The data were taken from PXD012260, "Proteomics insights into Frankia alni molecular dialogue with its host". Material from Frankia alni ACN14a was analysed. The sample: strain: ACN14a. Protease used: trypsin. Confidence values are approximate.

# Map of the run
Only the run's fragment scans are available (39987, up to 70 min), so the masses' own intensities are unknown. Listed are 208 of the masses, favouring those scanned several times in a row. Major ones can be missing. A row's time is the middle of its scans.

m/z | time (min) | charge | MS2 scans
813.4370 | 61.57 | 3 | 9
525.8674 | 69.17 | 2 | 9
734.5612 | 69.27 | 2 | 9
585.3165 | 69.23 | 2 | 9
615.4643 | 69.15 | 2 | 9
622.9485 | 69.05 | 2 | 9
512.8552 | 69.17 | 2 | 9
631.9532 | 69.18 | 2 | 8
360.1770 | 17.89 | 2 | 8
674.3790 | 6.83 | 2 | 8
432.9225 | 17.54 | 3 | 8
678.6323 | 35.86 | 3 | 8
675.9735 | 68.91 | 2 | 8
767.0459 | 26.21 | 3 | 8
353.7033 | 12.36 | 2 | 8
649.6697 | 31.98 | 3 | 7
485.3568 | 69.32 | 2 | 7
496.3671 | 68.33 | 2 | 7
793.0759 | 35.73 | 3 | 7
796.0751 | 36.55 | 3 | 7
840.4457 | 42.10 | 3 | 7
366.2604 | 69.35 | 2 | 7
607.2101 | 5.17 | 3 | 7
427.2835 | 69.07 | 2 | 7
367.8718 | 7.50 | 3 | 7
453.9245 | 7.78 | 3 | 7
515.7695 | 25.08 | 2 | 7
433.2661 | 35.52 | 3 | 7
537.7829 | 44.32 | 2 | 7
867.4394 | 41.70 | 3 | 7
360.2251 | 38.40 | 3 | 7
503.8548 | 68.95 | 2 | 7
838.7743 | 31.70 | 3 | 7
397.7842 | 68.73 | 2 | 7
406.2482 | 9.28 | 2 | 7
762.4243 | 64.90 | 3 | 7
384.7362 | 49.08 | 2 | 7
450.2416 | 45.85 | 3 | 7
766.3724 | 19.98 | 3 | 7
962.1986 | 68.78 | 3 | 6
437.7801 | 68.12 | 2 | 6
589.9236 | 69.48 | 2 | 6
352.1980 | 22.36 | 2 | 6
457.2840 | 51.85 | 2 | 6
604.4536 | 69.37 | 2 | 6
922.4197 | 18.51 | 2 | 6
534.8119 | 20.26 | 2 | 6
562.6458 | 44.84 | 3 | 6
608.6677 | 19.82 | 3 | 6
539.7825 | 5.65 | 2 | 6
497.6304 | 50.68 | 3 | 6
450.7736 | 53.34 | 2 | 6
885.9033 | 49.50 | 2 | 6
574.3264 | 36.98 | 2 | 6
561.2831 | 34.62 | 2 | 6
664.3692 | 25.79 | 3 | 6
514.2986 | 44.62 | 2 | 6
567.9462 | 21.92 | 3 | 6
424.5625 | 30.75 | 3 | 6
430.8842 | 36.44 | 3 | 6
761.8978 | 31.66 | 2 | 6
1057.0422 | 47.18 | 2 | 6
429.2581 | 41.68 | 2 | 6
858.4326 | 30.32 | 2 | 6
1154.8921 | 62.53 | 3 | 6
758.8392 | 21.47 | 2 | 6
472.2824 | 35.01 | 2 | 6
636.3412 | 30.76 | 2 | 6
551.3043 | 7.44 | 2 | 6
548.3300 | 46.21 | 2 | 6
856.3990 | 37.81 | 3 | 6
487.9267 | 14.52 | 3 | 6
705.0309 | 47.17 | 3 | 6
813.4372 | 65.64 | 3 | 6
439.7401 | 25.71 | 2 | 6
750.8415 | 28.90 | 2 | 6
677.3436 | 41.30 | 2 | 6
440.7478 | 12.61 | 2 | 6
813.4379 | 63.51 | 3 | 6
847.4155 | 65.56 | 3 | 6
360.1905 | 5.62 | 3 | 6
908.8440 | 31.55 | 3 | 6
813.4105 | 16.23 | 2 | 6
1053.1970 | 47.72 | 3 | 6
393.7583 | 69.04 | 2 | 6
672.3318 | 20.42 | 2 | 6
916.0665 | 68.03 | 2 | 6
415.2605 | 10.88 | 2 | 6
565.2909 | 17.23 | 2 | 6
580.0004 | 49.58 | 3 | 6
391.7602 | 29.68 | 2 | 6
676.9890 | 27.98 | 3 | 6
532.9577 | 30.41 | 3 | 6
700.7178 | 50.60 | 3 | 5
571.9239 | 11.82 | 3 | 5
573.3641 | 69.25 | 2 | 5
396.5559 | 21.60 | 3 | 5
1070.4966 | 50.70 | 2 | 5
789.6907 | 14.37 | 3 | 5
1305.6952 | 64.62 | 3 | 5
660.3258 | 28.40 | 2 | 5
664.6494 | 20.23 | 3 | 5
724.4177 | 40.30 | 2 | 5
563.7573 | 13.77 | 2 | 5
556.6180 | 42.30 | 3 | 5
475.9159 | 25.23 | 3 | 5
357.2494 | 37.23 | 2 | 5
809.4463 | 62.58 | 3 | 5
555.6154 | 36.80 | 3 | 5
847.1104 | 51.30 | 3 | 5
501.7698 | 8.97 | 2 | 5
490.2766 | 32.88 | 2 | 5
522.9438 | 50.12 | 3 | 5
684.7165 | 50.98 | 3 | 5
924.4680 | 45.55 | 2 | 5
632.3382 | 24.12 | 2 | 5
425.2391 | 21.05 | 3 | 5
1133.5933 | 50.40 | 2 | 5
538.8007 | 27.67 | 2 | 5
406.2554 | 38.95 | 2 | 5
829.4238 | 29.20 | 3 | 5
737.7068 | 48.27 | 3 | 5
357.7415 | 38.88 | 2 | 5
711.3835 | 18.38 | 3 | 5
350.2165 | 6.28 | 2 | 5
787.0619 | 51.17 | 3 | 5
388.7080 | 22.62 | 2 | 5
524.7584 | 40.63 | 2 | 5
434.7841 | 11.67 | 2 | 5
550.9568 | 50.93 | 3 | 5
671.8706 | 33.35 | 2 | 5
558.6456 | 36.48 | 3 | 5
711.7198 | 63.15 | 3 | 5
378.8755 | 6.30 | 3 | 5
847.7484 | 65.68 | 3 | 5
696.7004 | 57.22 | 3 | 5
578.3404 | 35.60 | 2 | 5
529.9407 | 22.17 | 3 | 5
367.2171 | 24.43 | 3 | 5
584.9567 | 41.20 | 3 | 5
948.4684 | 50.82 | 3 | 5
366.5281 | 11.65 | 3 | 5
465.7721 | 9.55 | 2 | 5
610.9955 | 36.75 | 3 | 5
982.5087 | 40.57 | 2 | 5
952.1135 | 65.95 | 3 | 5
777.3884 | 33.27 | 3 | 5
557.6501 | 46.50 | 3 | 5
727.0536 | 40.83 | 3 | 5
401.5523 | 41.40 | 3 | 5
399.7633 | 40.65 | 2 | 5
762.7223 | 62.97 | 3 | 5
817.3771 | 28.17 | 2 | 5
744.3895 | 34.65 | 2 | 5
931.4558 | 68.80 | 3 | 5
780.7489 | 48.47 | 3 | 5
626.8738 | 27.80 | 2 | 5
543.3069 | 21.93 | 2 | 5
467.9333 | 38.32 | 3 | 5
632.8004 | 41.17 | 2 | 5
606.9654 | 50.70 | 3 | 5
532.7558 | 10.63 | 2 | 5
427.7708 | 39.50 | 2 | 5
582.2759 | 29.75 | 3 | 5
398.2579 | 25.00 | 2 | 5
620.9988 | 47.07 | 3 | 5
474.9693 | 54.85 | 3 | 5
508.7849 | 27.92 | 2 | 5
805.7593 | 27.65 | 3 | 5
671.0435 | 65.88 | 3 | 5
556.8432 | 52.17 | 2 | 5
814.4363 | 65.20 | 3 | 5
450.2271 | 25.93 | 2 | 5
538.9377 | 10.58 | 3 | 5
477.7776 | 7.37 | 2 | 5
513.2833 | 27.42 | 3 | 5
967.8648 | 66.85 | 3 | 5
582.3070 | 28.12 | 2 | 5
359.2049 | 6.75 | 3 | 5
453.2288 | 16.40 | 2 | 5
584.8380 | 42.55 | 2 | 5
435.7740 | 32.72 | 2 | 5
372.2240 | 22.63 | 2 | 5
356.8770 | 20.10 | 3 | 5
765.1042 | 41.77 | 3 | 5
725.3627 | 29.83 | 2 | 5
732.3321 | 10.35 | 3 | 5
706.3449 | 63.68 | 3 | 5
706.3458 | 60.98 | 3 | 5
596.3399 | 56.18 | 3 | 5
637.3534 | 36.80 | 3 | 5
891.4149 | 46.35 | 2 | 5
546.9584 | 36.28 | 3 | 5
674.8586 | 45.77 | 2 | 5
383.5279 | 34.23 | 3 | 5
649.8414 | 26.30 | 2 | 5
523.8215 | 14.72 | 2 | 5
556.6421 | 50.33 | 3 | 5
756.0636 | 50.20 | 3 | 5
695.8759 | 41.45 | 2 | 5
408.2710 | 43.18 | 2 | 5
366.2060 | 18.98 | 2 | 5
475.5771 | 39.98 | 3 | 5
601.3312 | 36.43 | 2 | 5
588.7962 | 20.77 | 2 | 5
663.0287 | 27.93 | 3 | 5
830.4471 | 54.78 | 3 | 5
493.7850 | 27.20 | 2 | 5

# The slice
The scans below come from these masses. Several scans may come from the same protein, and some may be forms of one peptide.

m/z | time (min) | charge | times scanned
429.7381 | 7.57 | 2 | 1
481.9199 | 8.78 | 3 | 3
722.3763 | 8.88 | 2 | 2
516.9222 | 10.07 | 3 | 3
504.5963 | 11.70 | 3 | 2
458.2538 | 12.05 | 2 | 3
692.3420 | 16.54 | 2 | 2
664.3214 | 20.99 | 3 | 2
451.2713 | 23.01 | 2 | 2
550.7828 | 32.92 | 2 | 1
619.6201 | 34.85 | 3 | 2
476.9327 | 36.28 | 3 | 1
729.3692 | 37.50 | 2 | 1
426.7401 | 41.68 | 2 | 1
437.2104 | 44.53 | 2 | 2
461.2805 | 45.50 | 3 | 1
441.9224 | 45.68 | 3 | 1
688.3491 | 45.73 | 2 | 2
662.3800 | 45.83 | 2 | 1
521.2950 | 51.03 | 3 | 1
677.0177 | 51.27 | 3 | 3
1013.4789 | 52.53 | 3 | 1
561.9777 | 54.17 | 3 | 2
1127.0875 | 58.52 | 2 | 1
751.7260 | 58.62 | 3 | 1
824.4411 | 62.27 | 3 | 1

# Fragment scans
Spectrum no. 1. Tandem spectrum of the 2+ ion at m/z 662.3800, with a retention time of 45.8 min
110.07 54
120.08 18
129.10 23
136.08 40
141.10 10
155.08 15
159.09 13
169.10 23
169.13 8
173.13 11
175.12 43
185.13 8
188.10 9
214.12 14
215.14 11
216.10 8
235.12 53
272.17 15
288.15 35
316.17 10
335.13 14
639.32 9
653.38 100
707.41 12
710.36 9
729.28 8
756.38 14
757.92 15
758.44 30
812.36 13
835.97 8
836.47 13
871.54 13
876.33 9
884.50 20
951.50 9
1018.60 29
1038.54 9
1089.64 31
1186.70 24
Labelled peaks: immonium H 110.07, immonium F 120.08, int. PA-CO 141.10, int. PA 169.10, y1 175.12, int. LA 185.13, int. TL 215.14, b2 235.12, b3-H2O 288.15, int. PAF 316.17, precursor-H2O^2 653.38, y8 871.54, y9 1018.60, y10 1089.64, y11 1186.70
Proposed peptide: HPAFLANIATLR
Probability: 99%
Close rivals: none

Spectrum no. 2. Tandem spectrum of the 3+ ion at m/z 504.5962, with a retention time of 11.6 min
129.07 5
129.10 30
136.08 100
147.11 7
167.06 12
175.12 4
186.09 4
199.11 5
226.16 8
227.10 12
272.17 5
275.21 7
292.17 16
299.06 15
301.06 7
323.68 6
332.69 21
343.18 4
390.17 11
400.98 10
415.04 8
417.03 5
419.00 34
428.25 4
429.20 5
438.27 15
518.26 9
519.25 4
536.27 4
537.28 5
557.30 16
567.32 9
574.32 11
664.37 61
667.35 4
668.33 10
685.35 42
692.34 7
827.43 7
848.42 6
Labelled peaks: y1-H2O 129.10, immonium Y 136.08, y1 147.11, int. PT 199.11, b2 226.16, int. PE 227.10, y2 275.21, int. YK 292.17, y5-H2O^2 323.68, y5^2 332.69, b6^2 343.18, int. YPE 390.17, b4 428.25, int. PTTE 429.20, y3 438.27, int. PEYK 518.26, b5 557.30, y4 567.32, y5 664.37, b6-H2O 667.35, b6-NH3 668.33, b6 685.35, y11^2 692.34, y6 827.43, b7 848.42
Proposed peptide: KPTTEQYPEYKK
Probability: 99%
Close rivals: none

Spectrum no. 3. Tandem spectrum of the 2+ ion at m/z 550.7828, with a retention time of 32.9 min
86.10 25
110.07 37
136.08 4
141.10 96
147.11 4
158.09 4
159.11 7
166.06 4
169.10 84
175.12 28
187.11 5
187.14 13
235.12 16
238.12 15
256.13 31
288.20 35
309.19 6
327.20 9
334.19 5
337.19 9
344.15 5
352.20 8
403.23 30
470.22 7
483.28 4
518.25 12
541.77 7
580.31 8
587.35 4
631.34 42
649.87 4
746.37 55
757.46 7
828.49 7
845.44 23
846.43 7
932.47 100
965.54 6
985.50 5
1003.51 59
Labelled peaks: none
Proposed peptide: unidentified

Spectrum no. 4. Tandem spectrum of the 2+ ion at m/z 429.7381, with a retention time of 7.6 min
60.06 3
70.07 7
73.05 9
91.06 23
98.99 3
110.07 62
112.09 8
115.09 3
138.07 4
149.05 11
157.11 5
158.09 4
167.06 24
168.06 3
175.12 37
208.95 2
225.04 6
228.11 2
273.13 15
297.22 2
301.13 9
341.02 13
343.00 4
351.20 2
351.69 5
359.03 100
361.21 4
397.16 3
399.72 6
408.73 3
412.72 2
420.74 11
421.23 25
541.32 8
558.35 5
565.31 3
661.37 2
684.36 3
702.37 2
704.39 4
Labelled peaks: immonium H 110.07, immonium R-NH3 112.09, y1-H2O 157.11, y1-NH3 158.09, y1 175.12, y6^2 351.69, precursor-H2O^2 420.74, precursor-NH3^2 421.23, y5 565.31, b6 684.36, y6 702.37
Proposed peptide: RHYAGVR
Probability: 65%
Close rivals: none

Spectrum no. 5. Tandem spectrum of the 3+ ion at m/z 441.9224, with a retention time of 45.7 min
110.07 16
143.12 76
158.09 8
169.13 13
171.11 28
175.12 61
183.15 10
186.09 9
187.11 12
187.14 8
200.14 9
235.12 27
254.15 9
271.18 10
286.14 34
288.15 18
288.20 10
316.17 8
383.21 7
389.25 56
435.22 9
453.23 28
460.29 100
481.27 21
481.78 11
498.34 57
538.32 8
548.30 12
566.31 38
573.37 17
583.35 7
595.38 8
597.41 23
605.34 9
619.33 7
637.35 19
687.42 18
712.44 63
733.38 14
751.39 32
Labelled peaks: immonium H 110.07, y1-NH3 158.09, y1 175.12, int. AN 186.09, b2 235.12, y2-NH3 271.18, b3-H2O 288.15, y2 288.20, int. PAF 316.17, y3 389.25, b4-H2O 435.22, b4 453.23, y4 460.29, a5 538.32, b5-H2O 548.30, b5 566.31, y5 573.37, b6-H2O 619.33, b6 637.35, y6 687.42, b7-H2O 733.38, b7 751.39
Proposed peptide: HPAFLANIATLR
Probability: 99%
Close rivals: none

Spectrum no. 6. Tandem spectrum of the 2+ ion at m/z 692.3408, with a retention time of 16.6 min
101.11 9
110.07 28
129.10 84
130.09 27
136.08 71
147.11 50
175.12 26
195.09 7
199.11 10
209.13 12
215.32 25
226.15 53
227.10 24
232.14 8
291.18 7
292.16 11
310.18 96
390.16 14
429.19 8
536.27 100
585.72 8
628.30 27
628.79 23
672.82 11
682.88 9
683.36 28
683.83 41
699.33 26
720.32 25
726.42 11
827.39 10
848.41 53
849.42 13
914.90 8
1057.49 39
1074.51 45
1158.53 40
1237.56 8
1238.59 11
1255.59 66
Against scan 2, the neutral mass is about 128.10 Da lighter. Shared peaks include scan 2's b2, b7 and y1. Moved by the same mass, divided by the ion's charge: scan 2's y3 to 310.18 (y2 here), y5 to 536.27 (y4 here), y6 to 699.33 (y5 here), y11^2 to 628.30 (y10^2 here).
Labelled peaks: a1 101.11, y1-H2O 129.10, y1-NH3 130.09, immonium Y 136.08, y1 147.11, int. PT 199.11, b2-NH3 209.13, b2 226.15, int. PE 227.10, y2-H2O 292.16, y2 310.18, int. YPE 390.16, int. PTTE 429.19, y4 536.27, y10^2 628.30, precursor-NH3^2 683.83, y5 699.33, int. PTTEQY 720.32, y6 827.39, b7 848.41, y8 1057.49, b9 1074.51, y9 1158.53, b10 1237.56, y10 1255.59
Proposed peptide: KPTTEQYPEYK
Probability: 99%
Close rivals: none

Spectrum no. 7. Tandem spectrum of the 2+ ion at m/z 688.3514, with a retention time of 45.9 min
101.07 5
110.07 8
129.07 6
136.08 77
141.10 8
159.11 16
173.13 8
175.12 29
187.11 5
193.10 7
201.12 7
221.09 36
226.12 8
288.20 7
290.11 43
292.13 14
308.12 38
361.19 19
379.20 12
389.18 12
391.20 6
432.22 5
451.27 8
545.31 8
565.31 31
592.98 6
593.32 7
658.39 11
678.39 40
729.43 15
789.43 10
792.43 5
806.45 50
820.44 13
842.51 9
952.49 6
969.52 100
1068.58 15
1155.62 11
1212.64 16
Labelled peaks: immonium Q 101.07, immonium Y 136.08, int. SV-CO 159.11, y1 175.12, int. SV 187.11, a2 193.10, b2 221.09, y2 288.20, b3-H2O 290.11, int. YQ 292.13, b3 308.12, b4-H2O 389.18, int. VYQ 391.20, y3 451.27, y4 565.31, y5 678.39, y6-NH3 789.43, y6 806.45, y7-NH3 952.49, y7 969.52, y8 1068.58, y9 1155.62, y10 1212.64
Proposed peptide: YGSVYQINYLR
Probability: 99%
Close rivals: none
Further peaks fit a co-eluting peptide: GAEEM[Oxidation]LALLQER, 2+, precursor 688.35. Ions: b2 129.07, y3 432.22, y4 545.31, y5 658.39, y6 729.43, y7 842.51

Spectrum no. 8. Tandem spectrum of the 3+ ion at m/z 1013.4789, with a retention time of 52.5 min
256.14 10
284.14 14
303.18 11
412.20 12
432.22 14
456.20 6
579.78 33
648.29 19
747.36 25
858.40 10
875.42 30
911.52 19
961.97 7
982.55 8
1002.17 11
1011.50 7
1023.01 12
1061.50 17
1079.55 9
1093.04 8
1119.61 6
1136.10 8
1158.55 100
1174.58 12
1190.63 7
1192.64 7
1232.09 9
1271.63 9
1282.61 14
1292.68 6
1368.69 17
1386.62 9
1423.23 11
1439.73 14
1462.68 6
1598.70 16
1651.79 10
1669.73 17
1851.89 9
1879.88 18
Labelled peaks: int. PW-CO 256.14, int. PW 284.14, y2 303.18, int. PWQ 412.20, y3 432.22, b5-H2O 456.20, y9^2 579.78, y5 648.29, y6 747.36, y7-NH3 858.40, y7 875.42, y16^2 961.97, y17^2 1011.50, y8 1061.50, y18^2 1093.04, y9 1158.55, y19^2 1174.58, y20^2 1232.09, y10 1271.63, y21^2 1282.61, y11 1368.69, b12 1386.62, y12 1439.73, y25^2 1462.68, b14 1598.70, b15 1669.73, a17 1851.89, b17 1879.88
Proposed peptide: LGSSETDYYVRDPDAPLPWQVTDEQR picked at isotope +1
Probability: 99%
Close rivals: none

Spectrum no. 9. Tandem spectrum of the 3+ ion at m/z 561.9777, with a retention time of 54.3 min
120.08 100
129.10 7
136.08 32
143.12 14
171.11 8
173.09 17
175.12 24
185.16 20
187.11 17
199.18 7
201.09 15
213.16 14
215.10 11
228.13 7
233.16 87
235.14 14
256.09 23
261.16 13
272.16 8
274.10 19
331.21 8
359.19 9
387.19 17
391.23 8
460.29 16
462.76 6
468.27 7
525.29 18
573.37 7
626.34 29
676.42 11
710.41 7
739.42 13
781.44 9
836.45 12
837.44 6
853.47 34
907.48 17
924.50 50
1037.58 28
Labelled peaks: immonium F 120.08, int. GL-CO 143.12, int. GL 171.11, y1 175.12, int. NL 228.13, a2 233.16, int. DTG-H2O 256.09, b2 261.16, int. TGL 272.16, int. DTG 274.10, y3 331.21, int. IDTG 387.19, y9^2 462.76, y4 468.27, y5 525.29, y6 626.34, y7 739.42, y8-NH3 836.45, y8 853.47, y9-NH3 907.48, y9 924.50, y10 1037.58
Proposed peptide: FIDTGLLANLTGHGVR
Probability: 99%
Close rivals: none

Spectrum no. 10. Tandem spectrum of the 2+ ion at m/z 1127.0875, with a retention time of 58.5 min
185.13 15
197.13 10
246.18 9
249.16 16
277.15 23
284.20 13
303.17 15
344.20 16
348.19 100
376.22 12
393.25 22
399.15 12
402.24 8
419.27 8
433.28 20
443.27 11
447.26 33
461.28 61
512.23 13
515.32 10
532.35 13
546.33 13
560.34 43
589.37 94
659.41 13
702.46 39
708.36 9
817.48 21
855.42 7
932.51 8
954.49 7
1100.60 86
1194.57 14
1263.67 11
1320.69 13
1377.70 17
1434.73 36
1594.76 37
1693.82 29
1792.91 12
Labelled peaks: b2 185.13, int. PV 197.13, y2 246.18, int. LY-CO 249.16, int. LY 277.15, int. PVF 344.20, b3 348.19, y3-NH3 376.22, y3 393.25, int. PADD 399.15, a4 433.28, b4-H2O 443.27, b4 461.28, int. PADDL 512.23, a5 532.35, b5 560.34, y5 589.37, b6 659.41, y6 702.46, y7 817.48, y8 932.51, y10 1100.60, y11 1263.67, y12 1320.69, y13 1377.70, y14 1434.73, y15 1594.76, y16 1693.82, y17 1792.91
Proposed peptide: ALYIVVC[Carbamidomethyl]GGGYPADDLPVFVK
Probability: 99%
Close rivals: none

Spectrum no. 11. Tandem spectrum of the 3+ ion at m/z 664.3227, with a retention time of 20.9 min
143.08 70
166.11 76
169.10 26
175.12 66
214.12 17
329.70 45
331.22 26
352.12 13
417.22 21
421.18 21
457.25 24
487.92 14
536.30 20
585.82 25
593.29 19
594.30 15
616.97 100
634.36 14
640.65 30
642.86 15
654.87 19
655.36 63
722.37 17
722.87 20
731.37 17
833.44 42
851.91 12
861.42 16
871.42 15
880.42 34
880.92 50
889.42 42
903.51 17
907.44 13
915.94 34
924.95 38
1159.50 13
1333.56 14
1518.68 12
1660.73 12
Labelled peaks: b2 143.08, y2^2 166.11, y1 175.12, b3 214.12, y5^2 329.70, y2 331.22, y9^2 536.30, y17^3 593.29, y18^3 616.97, y19^3 640.65, y13-H2O^2 722.37, y13-H2O^2 iso1 722.87, y13^2 731.37, y16-H2O^2 851.91, y17-H2O^2 880.42, y17-NH3^2 880.92, y17^2 889.42, y18-H2O^2 915.94, y18^2 924.95, b15 1333.56, b18 1660.73
Proposed peptide: AAAGGSDSSTDRAADVIDRR
Probability: 90%
Close rivals: none

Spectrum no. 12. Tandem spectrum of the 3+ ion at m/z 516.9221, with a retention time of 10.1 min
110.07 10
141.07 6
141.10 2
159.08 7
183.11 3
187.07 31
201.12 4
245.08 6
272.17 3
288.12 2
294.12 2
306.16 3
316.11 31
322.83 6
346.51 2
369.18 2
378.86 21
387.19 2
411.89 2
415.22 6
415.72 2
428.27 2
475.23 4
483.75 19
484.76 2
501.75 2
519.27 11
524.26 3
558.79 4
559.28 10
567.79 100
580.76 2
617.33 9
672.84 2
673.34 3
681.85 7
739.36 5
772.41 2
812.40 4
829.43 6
Labelled peaks: immonium H 110.07, a2 159.08, b2 187.07, int. DE 245.08, y2 272.17, a3 288.12, int. PAH 306.16, b3 316.11, y12^3 411.89, y8^2 415.22, y3 428.27, y9-NH3^2 475.23, y9^2 483.75, y10^2 519.27, y11-H2O^2 558.79, y11-NH3^2 559.28, y11^2 567.79, y12^2 617.33, y13-H2O^2 672.84, y13-NH3^2 673.34, y13^2 681.85, y14^2 739.36, y7 772.41, y8-NH3 812.40, y8 829.43
Proposed peptide: ADEVPAHGAGSERPR
Probability: 99%
Close rivals: none

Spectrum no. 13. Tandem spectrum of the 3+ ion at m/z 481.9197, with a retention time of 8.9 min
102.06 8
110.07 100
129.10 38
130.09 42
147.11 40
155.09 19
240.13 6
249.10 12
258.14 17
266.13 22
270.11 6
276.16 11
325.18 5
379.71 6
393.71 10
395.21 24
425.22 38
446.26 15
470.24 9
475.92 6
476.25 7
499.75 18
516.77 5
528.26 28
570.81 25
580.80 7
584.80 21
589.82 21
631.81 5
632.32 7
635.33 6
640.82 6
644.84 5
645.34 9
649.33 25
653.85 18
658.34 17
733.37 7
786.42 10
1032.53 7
Labelled peaks: immonium E 102.06, immonium H 110.07, y1-H2O 129.10, y1-NH3 130.09, y1 147.11, b2-NH3 249.10, y2-H2O 258.14, b2 266.13, int. PDG 270.11, y2 276.16, b5^2 325.18, b6^2 393.71, y4 446.26, precursor-H2O^3 475.92, y8^2 476.25, b8^2 499.75, b9^2 528.26, b10^2 584.80, y10^2 589.82, b5-NH3 632.32, b11-NH3^2 640.82, y11-H2O^2 644.84, y11-NH3^2 645.34, b11^2 649.33, y11^2 653.85, y6 658.34, b6 786.42
Proposed peptide: HQLNRHPDGLEK
Probability: 99%
Close rivals: none

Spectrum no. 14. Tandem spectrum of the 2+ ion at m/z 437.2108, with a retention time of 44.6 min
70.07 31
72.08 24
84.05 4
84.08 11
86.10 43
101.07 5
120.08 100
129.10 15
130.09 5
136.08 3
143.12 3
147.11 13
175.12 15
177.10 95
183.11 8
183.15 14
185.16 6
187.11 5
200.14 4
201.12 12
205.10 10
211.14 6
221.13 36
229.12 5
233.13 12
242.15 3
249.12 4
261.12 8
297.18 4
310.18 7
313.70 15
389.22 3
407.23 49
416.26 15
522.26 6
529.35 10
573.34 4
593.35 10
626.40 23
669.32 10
Labelled peaks: immonium P 70.07, immonium K-NH3 84.08, immonium F 120.08, y1-H2O 129.10, y1-NH3 130.09, immonium Y 136.08, y1 147.11, a2 177.10, b2 205.10, int. PY-CO 233.13, int. PY 261.12, y2 310.18, y3-H2O 389.22, y3 407.23, y4 522.26, y5 669.32
Proposed peptide: GFFDPYK
Probability: 99%
Close rivals: none

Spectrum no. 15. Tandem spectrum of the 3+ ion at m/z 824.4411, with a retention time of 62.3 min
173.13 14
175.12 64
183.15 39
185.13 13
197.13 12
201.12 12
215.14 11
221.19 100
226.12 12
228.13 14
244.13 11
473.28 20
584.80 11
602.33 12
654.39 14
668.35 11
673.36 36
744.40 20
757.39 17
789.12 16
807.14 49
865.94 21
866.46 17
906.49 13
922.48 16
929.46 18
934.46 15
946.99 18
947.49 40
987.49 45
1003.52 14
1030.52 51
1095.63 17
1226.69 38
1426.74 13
Labelled peaks: none
Proposed peptide: none found

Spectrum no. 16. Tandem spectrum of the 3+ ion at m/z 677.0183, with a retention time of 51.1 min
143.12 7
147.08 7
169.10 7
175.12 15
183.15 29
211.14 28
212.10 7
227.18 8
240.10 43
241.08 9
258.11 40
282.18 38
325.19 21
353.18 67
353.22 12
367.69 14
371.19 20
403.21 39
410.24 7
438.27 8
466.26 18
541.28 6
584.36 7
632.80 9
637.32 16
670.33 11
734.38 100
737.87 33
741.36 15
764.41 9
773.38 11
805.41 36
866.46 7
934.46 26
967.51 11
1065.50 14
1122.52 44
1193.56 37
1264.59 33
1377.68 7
Labelled peaks: int. AP 169.10, y1 175.12, int. PL-CO 183.15, int. PL 211.14, int. LL 227.18, b2-H2O 240.10, b2-NH3 241.08, b2 258.11, int. LAP 282.18, b3-H2O 353.18, int. APLA 353.22, y6^2 367.69, b3 371.19, y3 403.21, int. PLAAG 410.24, b4-H2O 466.26, int. PLAAGM 541.28, y12^2 632.80, y5 637.32, y6 734.38, y14^2 737.87, y15^2 773.38, y7 805.41, y8 934.46, y9 1065.50, y10 1122.52, y11 1193.56, y12 1264.59, y13 1377.68
Proposed peptide: EQLLAPLAAGMEAPPHPMR
Probability: 99%
Close rivals: none

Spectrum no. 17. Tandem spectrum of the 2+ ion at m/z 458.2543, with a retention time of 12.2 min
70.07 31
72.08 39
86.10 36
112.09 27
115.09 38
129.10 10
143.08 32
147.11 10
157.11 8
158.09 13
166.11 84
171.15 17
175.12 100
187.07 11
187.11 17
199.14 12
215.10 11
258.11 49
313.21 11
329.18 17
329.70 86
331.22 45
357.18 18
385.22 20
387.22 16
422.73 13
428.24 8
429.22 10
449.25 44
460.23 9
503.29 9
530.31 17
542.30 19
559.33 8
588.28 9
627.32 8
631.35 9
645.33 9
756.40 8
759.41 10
Against scan 11, this peptide measures about 1075.45 Da lighter. The peaks in common include scan 11's b2, y1, y2 and y5^2. Shifted by that mass, divided by the ion's charge: that scan's b15 to 258.11 (b3 here), y18^2 to 387.22 (y6^2 here).
Labelled peaks: immonium V 72.08, immonium L/I 86.10, immonium R-NH3 112.09, a2 115.09, b2 143.08, y1-H2O 157.11, y1-NH3 158.09, y1 175.12, int. AD 187.07, int. DV-CO 187.11, int. DV 215.10, b3 258.11, y2-H2O 313.21, a4 329.18, y5^2 329.70, y2 331.22, b4 357.18, y6^2 387.22, y7^2 422.73, y3-H2O 428.24, y3-NH3 429.22, precursor-H2O^2 449.25, y4-NH3 542.30, y4 559.33, y6-NH3 756.40
Proposed peptide: AADVIDRR
Probability: 99%
Close rivals: none
Further peaks fit a co-eluting peptide: RIDNQLR, 2+, precursor 457.76. Ions: b3 385.22, y4 530.31, b5 627.32, y5 645.33

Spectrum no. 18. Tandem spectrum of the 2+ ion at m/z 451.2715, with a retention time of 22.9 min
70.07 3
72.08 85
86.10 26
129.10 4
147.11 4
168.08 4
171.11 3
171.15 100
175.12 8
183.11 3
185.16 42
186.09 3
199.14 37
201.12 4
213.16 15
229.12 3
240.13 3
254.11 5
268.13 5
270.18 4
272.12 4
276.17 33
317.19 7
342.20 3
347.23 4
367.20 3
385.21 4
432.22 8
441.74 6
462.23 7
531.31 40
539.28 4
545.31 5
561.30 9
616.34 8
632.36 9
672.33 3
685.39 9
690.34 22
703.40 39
Labelled peaks: immonium P 70.07, immonium V 72.08, immonium L/I 86.10, y1-H2O 129.10, y1 147.11, int. VA 171.11, a2 171.15, int. SL-H2O 183.11, b2 199.14, int. SL 201.12, int. PSS-H2O 254.11, b3 270.18, int. PSS 272.12, y3 347.23, int. PSSL 385.21, y5 531.31, y6 632.36, y7-H2O 685.39, y7 703.40
Proposed peptide: VVATPSSLK
Probability: 99%
Close rivals: none
Further peaks fit a co-eluting peptide: LVEVADTR, 2+, precursor 451.75. Ions: y1 175.12, b2 213.16, y2 276.17, b3 342.20, y4 462.23, y5 561.30, y6 690.34

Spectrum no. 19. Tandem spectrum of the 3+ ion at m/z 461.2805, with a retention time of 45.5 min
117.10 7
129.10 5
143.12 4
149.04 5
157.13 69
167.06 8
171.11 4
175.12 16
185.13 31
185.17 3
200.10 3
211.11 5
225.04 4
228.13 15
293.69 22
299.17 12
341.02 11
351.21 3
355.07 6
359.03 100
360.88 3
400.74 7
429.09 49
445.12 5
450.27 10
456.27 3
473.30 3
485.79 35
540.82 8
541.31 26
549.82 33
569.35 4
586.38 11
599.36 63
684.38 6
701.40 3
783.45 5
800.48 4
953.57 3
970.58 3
Labelled peaks: int. AV-CO 143.12, a2 157.13, int. AV 171.11, y1 175.12, b2 185.13, int. QA 200.10, int. VQ 228.13, y5^2 293.69, int. VQA 299.17, y6^2 351.21, y7^2 400.74, y8^2 450.27, y4-NH3 456.27, y4 473.30, y9^2 485.79, y10-H2O^2 540.82, y10-NH3^2 541.31, y10^2 549.82, y5-NH3 569.35, y5 586.38, y11^2 599.36, y6-NH3 684.38, y6 701.40, y7-NH3 783.45, y7 800.48, y9 970.58
Proposed peptide: AIVQAVVDIAARR
Probability: 99%
Close rivals: none

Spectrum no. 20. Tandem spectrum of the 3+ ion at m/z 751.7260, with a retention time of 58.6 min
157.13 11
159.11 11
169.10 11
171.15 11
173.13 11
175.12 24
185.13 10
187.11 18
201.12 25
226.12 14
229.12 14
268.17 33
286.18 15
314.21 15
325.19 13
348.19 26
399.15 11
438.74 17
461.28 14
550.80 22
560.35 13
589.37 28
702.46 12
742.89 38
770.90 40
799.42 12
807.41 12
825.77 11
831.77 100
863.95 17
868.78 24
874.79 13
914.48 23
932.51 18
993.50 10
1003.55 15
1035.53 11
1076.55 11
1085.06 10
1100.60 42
Same neutral mass as scan 10, at another charge and at about the same time. Recurring here: that scan's b2, b3, b4, b5, y5, y6, y8 and y10.
Labelled peaks: a2 157.13, b2 185.13, b3 348.19, int. PADD 399.15, b4 461.28, y10^2 550.80, b5 560.35, y5 589.37, y6 702.46, y8 932.51, y9 1003.55, y10 1100.60
Proposed peptide: ALYIVVC[Carbamidomethyl]GGGYPADDLPVFVK
Probability: 90%
Close rivals: none

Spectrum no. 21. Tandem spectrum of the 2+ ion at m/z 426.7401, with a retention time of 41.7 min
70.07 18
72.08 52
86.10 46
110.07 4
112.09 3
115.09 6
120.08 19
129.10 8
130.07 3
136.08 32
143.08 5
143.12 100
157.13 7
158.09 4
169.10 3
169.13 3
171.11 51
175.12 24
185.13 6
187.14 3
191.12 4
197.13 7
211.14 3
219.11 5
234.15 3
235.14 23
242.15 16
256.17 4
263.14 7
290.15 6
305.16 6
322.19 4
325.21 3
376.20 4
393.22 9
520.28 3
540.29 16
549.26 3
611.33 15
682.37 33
Labelled peaks: immonium V 72.08, immonium R-NH3 112.09, int. AA-CO 115.09, immonium F 120.08, int. AA 143.08, a2 143.12, y1-NH3 158.09, b2 171.11, y1 175.12, int. AF-CO 191.12, int. AF 219.11, b3 242.15, int. AAF 290.15, y2-NH3 305.16, y2 322.19, y3-NH3 376.20, y3 393.22, y4 540.29, y5 611.33, y6 682.37
Proposed peptide: AVAAFAFR
Probability: 99%
Close rivals: none

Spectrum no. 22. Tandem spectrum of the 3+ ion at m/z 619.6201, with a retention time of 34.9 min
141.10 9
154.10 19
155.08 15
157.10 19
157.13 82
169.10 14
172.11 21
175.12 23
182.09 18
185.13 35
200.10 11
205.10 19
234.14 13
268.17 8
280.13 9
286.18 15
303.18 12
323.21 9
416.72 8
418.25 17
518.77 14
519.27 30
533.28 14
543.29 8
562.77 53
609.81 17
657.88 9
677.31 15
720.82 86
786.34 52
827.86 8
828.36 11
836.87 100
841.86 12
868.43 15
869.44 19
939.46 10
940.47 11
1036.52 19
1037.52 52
Labelled peaks: a2 157.13, y1 175.12, b2 185.13, b3-H2O 268.17, b3 286.18, y7^2 416.72, y3 418.25, y4 533.28, y9^2 562.77, y11^2 677.31, y12^2 720.82, y13^2 786.34, y14-H2O^2 827.86, y14-NH3^2 828.36, y14^2 836.87
Proposed peptide: ALTMSNDYELADDSRR
Probability: 99%
Close rivals: none

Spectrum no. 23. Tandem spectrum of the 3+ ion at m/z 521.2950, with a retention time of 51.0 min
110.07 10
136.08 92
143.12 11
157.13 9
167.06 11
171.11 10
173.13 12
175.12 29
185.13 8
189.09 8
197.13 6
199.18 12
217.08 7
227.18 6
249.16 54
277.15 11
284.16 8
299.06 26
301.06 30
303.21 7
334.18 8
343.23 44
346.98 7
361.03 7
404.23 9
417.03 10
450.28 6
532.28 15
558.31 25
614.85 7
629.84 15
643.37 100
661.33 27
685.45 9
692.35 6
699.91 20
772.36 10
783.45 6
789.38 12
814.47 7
Labelled peaks: immonium Y 136.08, int. LG-CO 143.12, int. AL-CO 157.13, int. LG 171.11, y1 175.12, int. AL 185.13, int. SE-CO 189.09, int. LL-CO 199.18, int. SE 217.08, int. LL 227.18, a2 249.16, b2 277.15, b3 334.18, y6^2 343.23, y8^2 450.28, y10^2 558.31, y11^2 614.85, y12^2 643.37, y6 685.45, y13^2 699.91, y7-NH3 783.45
Proposed peptide: YLGLSEVDGALLRR
Probability: 99%
Close rivals: none

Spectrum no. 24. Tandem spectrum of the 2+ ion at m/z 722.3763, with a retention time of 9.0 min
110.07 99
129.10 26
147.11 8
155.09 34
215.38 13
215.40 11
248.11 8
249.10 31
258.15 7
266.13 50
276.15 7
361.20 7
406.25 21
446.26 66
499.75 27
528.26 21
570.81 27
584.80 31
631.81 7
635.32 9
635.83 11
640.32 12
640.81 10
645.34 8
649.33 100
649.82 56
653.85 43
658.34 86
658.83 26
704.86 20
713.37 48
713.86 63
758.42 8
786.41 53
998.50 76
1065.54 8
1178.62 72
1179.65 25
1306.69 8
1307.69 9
Same neutral mass as scan 13, at another charge and at about the same time. Recurring here: scan 13's b9^2, b10^2, b11^2, y1, y2, y4, y6 and y11^2.
Labelled peaks: immonium H 110.07, y1-H2O 129.10, y1 147.11, b2-H2O 248.11, b2-NH3 249.10, y2-H2O 258.15, b2 266.13, y2 276.15, b3-H2O 361.20, y4 446.26, b8^2 499.75, b9^2 528.26, b10^2 584.80, y6-H2O 640.32, b11-NH3^2 640.81, y11-NH3^2 645.34, b11^2 649.33, y11^2 653.85, y6 658.34, precursor-H2O^2 713.37, precursor-NH3^2 713.86, a6 758.42, b6 786.41, b8 998.50, y9 1065.54, y10 1178.62, y11 1306.69, y11 iso1 1307.69
Proposed peptide: HQLNRHPDGLEK
Probability: 99%
Close rivals: none

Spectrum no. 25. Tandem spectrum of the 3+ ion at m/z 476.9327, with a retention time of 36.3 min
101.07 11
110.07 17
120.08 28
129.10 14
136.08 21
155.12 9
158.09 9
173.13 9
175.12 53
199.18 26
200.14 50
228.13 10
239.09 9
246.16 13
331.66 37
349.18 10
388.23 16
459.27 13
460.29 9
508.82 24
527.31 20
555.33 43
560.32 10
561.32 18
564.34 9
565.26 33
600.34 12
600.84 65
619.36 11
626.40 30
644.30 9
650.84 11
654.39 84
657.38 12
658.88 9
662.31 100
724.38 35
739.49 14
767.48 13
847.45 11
Labelled peaks: y1-NH3 158.09, y1 175.12, y6^2 331.66, y3 349.18, b5 555.33, y5 565.26, a6 626.40, y6-H2O 644.30, b6 654.39, y6 662.31, b7 767.48
Proposed peptide: RLDGIVIPSESSR
Probability: 99%
Close rivals: none

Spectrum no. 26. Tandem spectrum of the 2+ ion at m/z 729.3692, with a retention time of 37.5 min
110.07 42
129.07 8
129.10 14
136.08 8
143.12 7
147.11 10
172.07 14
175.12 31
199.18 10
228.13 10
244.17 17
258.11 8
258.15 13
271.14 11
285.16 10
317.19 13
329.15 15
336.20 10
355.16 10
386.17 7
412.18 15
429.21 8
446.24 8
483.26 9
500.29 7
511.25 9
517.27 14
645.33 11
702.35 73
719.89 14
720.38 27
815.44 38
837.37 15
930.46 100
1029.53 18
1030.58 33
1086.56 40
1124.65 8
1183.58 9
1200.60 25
Labelled peaks: int. NG 172.07, y1 175.12, int. IN 228.13, b3 258.15, int. NGV 271.14, int. GIN 285.16, y3 317.19, int. QAE 329.15, b4-NH3 355.16, int. NGVD 386.17, b5-NH3 412.18, b5 429.21, y4 446.24, b6-NH3 511.25, y5 517.27, y6 645.33, y7 702.35, y8 815.44, y9 930.46, y10 1029.53, y11 1086.56, y12-NH3 1183.58, y12 1200.60
Proposed peptide: SGINGVDLGQAEAAR
Probability: 99%
Close rivals: none

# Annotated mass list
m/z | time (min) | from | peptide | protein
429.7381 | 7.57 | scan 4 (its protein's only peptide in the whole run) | RHYAGVR (uncertain) | Transport integral membrane protein putative Copper resistance domain (Q0RUG6), if the peptide is right (rests on one peptide)
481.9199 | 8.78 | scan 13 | HQLNRHPDGLEK | nuoI
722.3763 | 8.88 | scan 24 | HQLNRHPDGLEK | nuoI
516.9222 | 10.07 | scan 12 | ADEVPAHGAGSERPR | nuoI
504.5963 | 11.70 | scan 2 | KPTTEQYPEYKK | nuoI
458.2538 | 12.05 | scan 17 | AADVIDRR | nuoI
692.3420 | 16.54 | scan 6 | KPTTEQYPEYK | nuoI
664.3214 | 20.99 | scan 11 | AAAGGSDSSTDRAADVIDRR | nuoI
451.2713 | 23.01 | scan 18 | VVATPSSLK | Flavoprotein domain-containing protein (Q0REG0)
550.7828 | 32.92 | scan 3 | unknown | -
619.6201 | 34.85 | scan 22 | ALTMSNDYELADDSRR | nuoI
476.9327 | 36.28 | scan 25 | RLDGIVIPSESSR | Glycosyl transferase (Q0RUN1)
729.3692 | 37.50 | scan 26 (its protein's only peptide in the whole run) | SGINGVDLGQAEAAR | Glutamate transport protein (ABC superfamily, membrane) (Q0RDW9) (rests on one peptide)
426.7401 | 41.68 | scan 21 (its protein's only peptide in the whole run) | AVAAFAFR | mutY (rests on one peptide)
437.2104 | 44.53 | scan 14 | GFFDPYK | nuoI
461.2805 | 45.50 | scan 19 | AIVQAVVDIAARR | Aldo/keto reductase (Q0RFC6)
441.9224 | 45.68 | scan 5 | HPAFLANIATLR | Flavoprotein domain-containing protein (Q0REG0)
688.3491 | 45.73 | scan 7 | YGSVYQINYLR | nuoI
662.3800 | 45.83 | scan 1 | HPAFLANIATLR | Flavoprotein domain-containing protein (Q0REG0)
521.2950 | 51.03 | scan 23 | YLGLSEVDGALLRR | Aldo/keto reductase (Q0RFC6)
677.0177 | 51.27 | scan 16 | EQLLAPLAAGMEAPPHPMR | nuoI
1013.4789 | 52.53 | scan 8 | LGSSETDYYVRDPDAPLPWQVTDEQR picked at isotope +1 | nuoI
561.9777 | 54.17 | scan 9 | FIDTGLLANLTGHGVR | Flavoprotein domain-containing protein (Q0REG0)
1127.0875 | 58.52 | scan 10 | ALYIVVC[Carbamidomethyl]GGGYPADDLPVFVK | Flavoprotein domain-containing protein (Q0REG0)
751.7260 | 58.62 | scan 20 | ALYIVVC[Carbamidomethyl]GGGYPADDLPVFVK | Flavoprotein domain-containing protein (Q0REG0)
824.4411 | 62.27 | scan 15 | unknown | -

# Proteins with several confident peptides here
- Scans 1, 5, 9, 10, 18 and 20: 4 peptides of Flavoprotein domain-containing protein (FRAAL5517, Q0REG0). These scans cover residues 7-27, 38-62 and 130-141 of its 184 residues.
- Scans 2, 6, 7, 8, 11, 12, 13, 14, 16, 17, 22 and 24: 11 peptides of NADH-quinone oxidoreductase subunit I (nuoI, Q0RRW0). These scans cover residues 2-8, 20-31, 41-52, 87-97, 112-127, 134-198 and 206-220 of its 220 residues.
- Scans 19 and 23: 2 peptides of Aldo/keto reductase (FRAAL5180, Q0RFC6). These scans cover residues 148-161 and 239-251 of its 317 residues.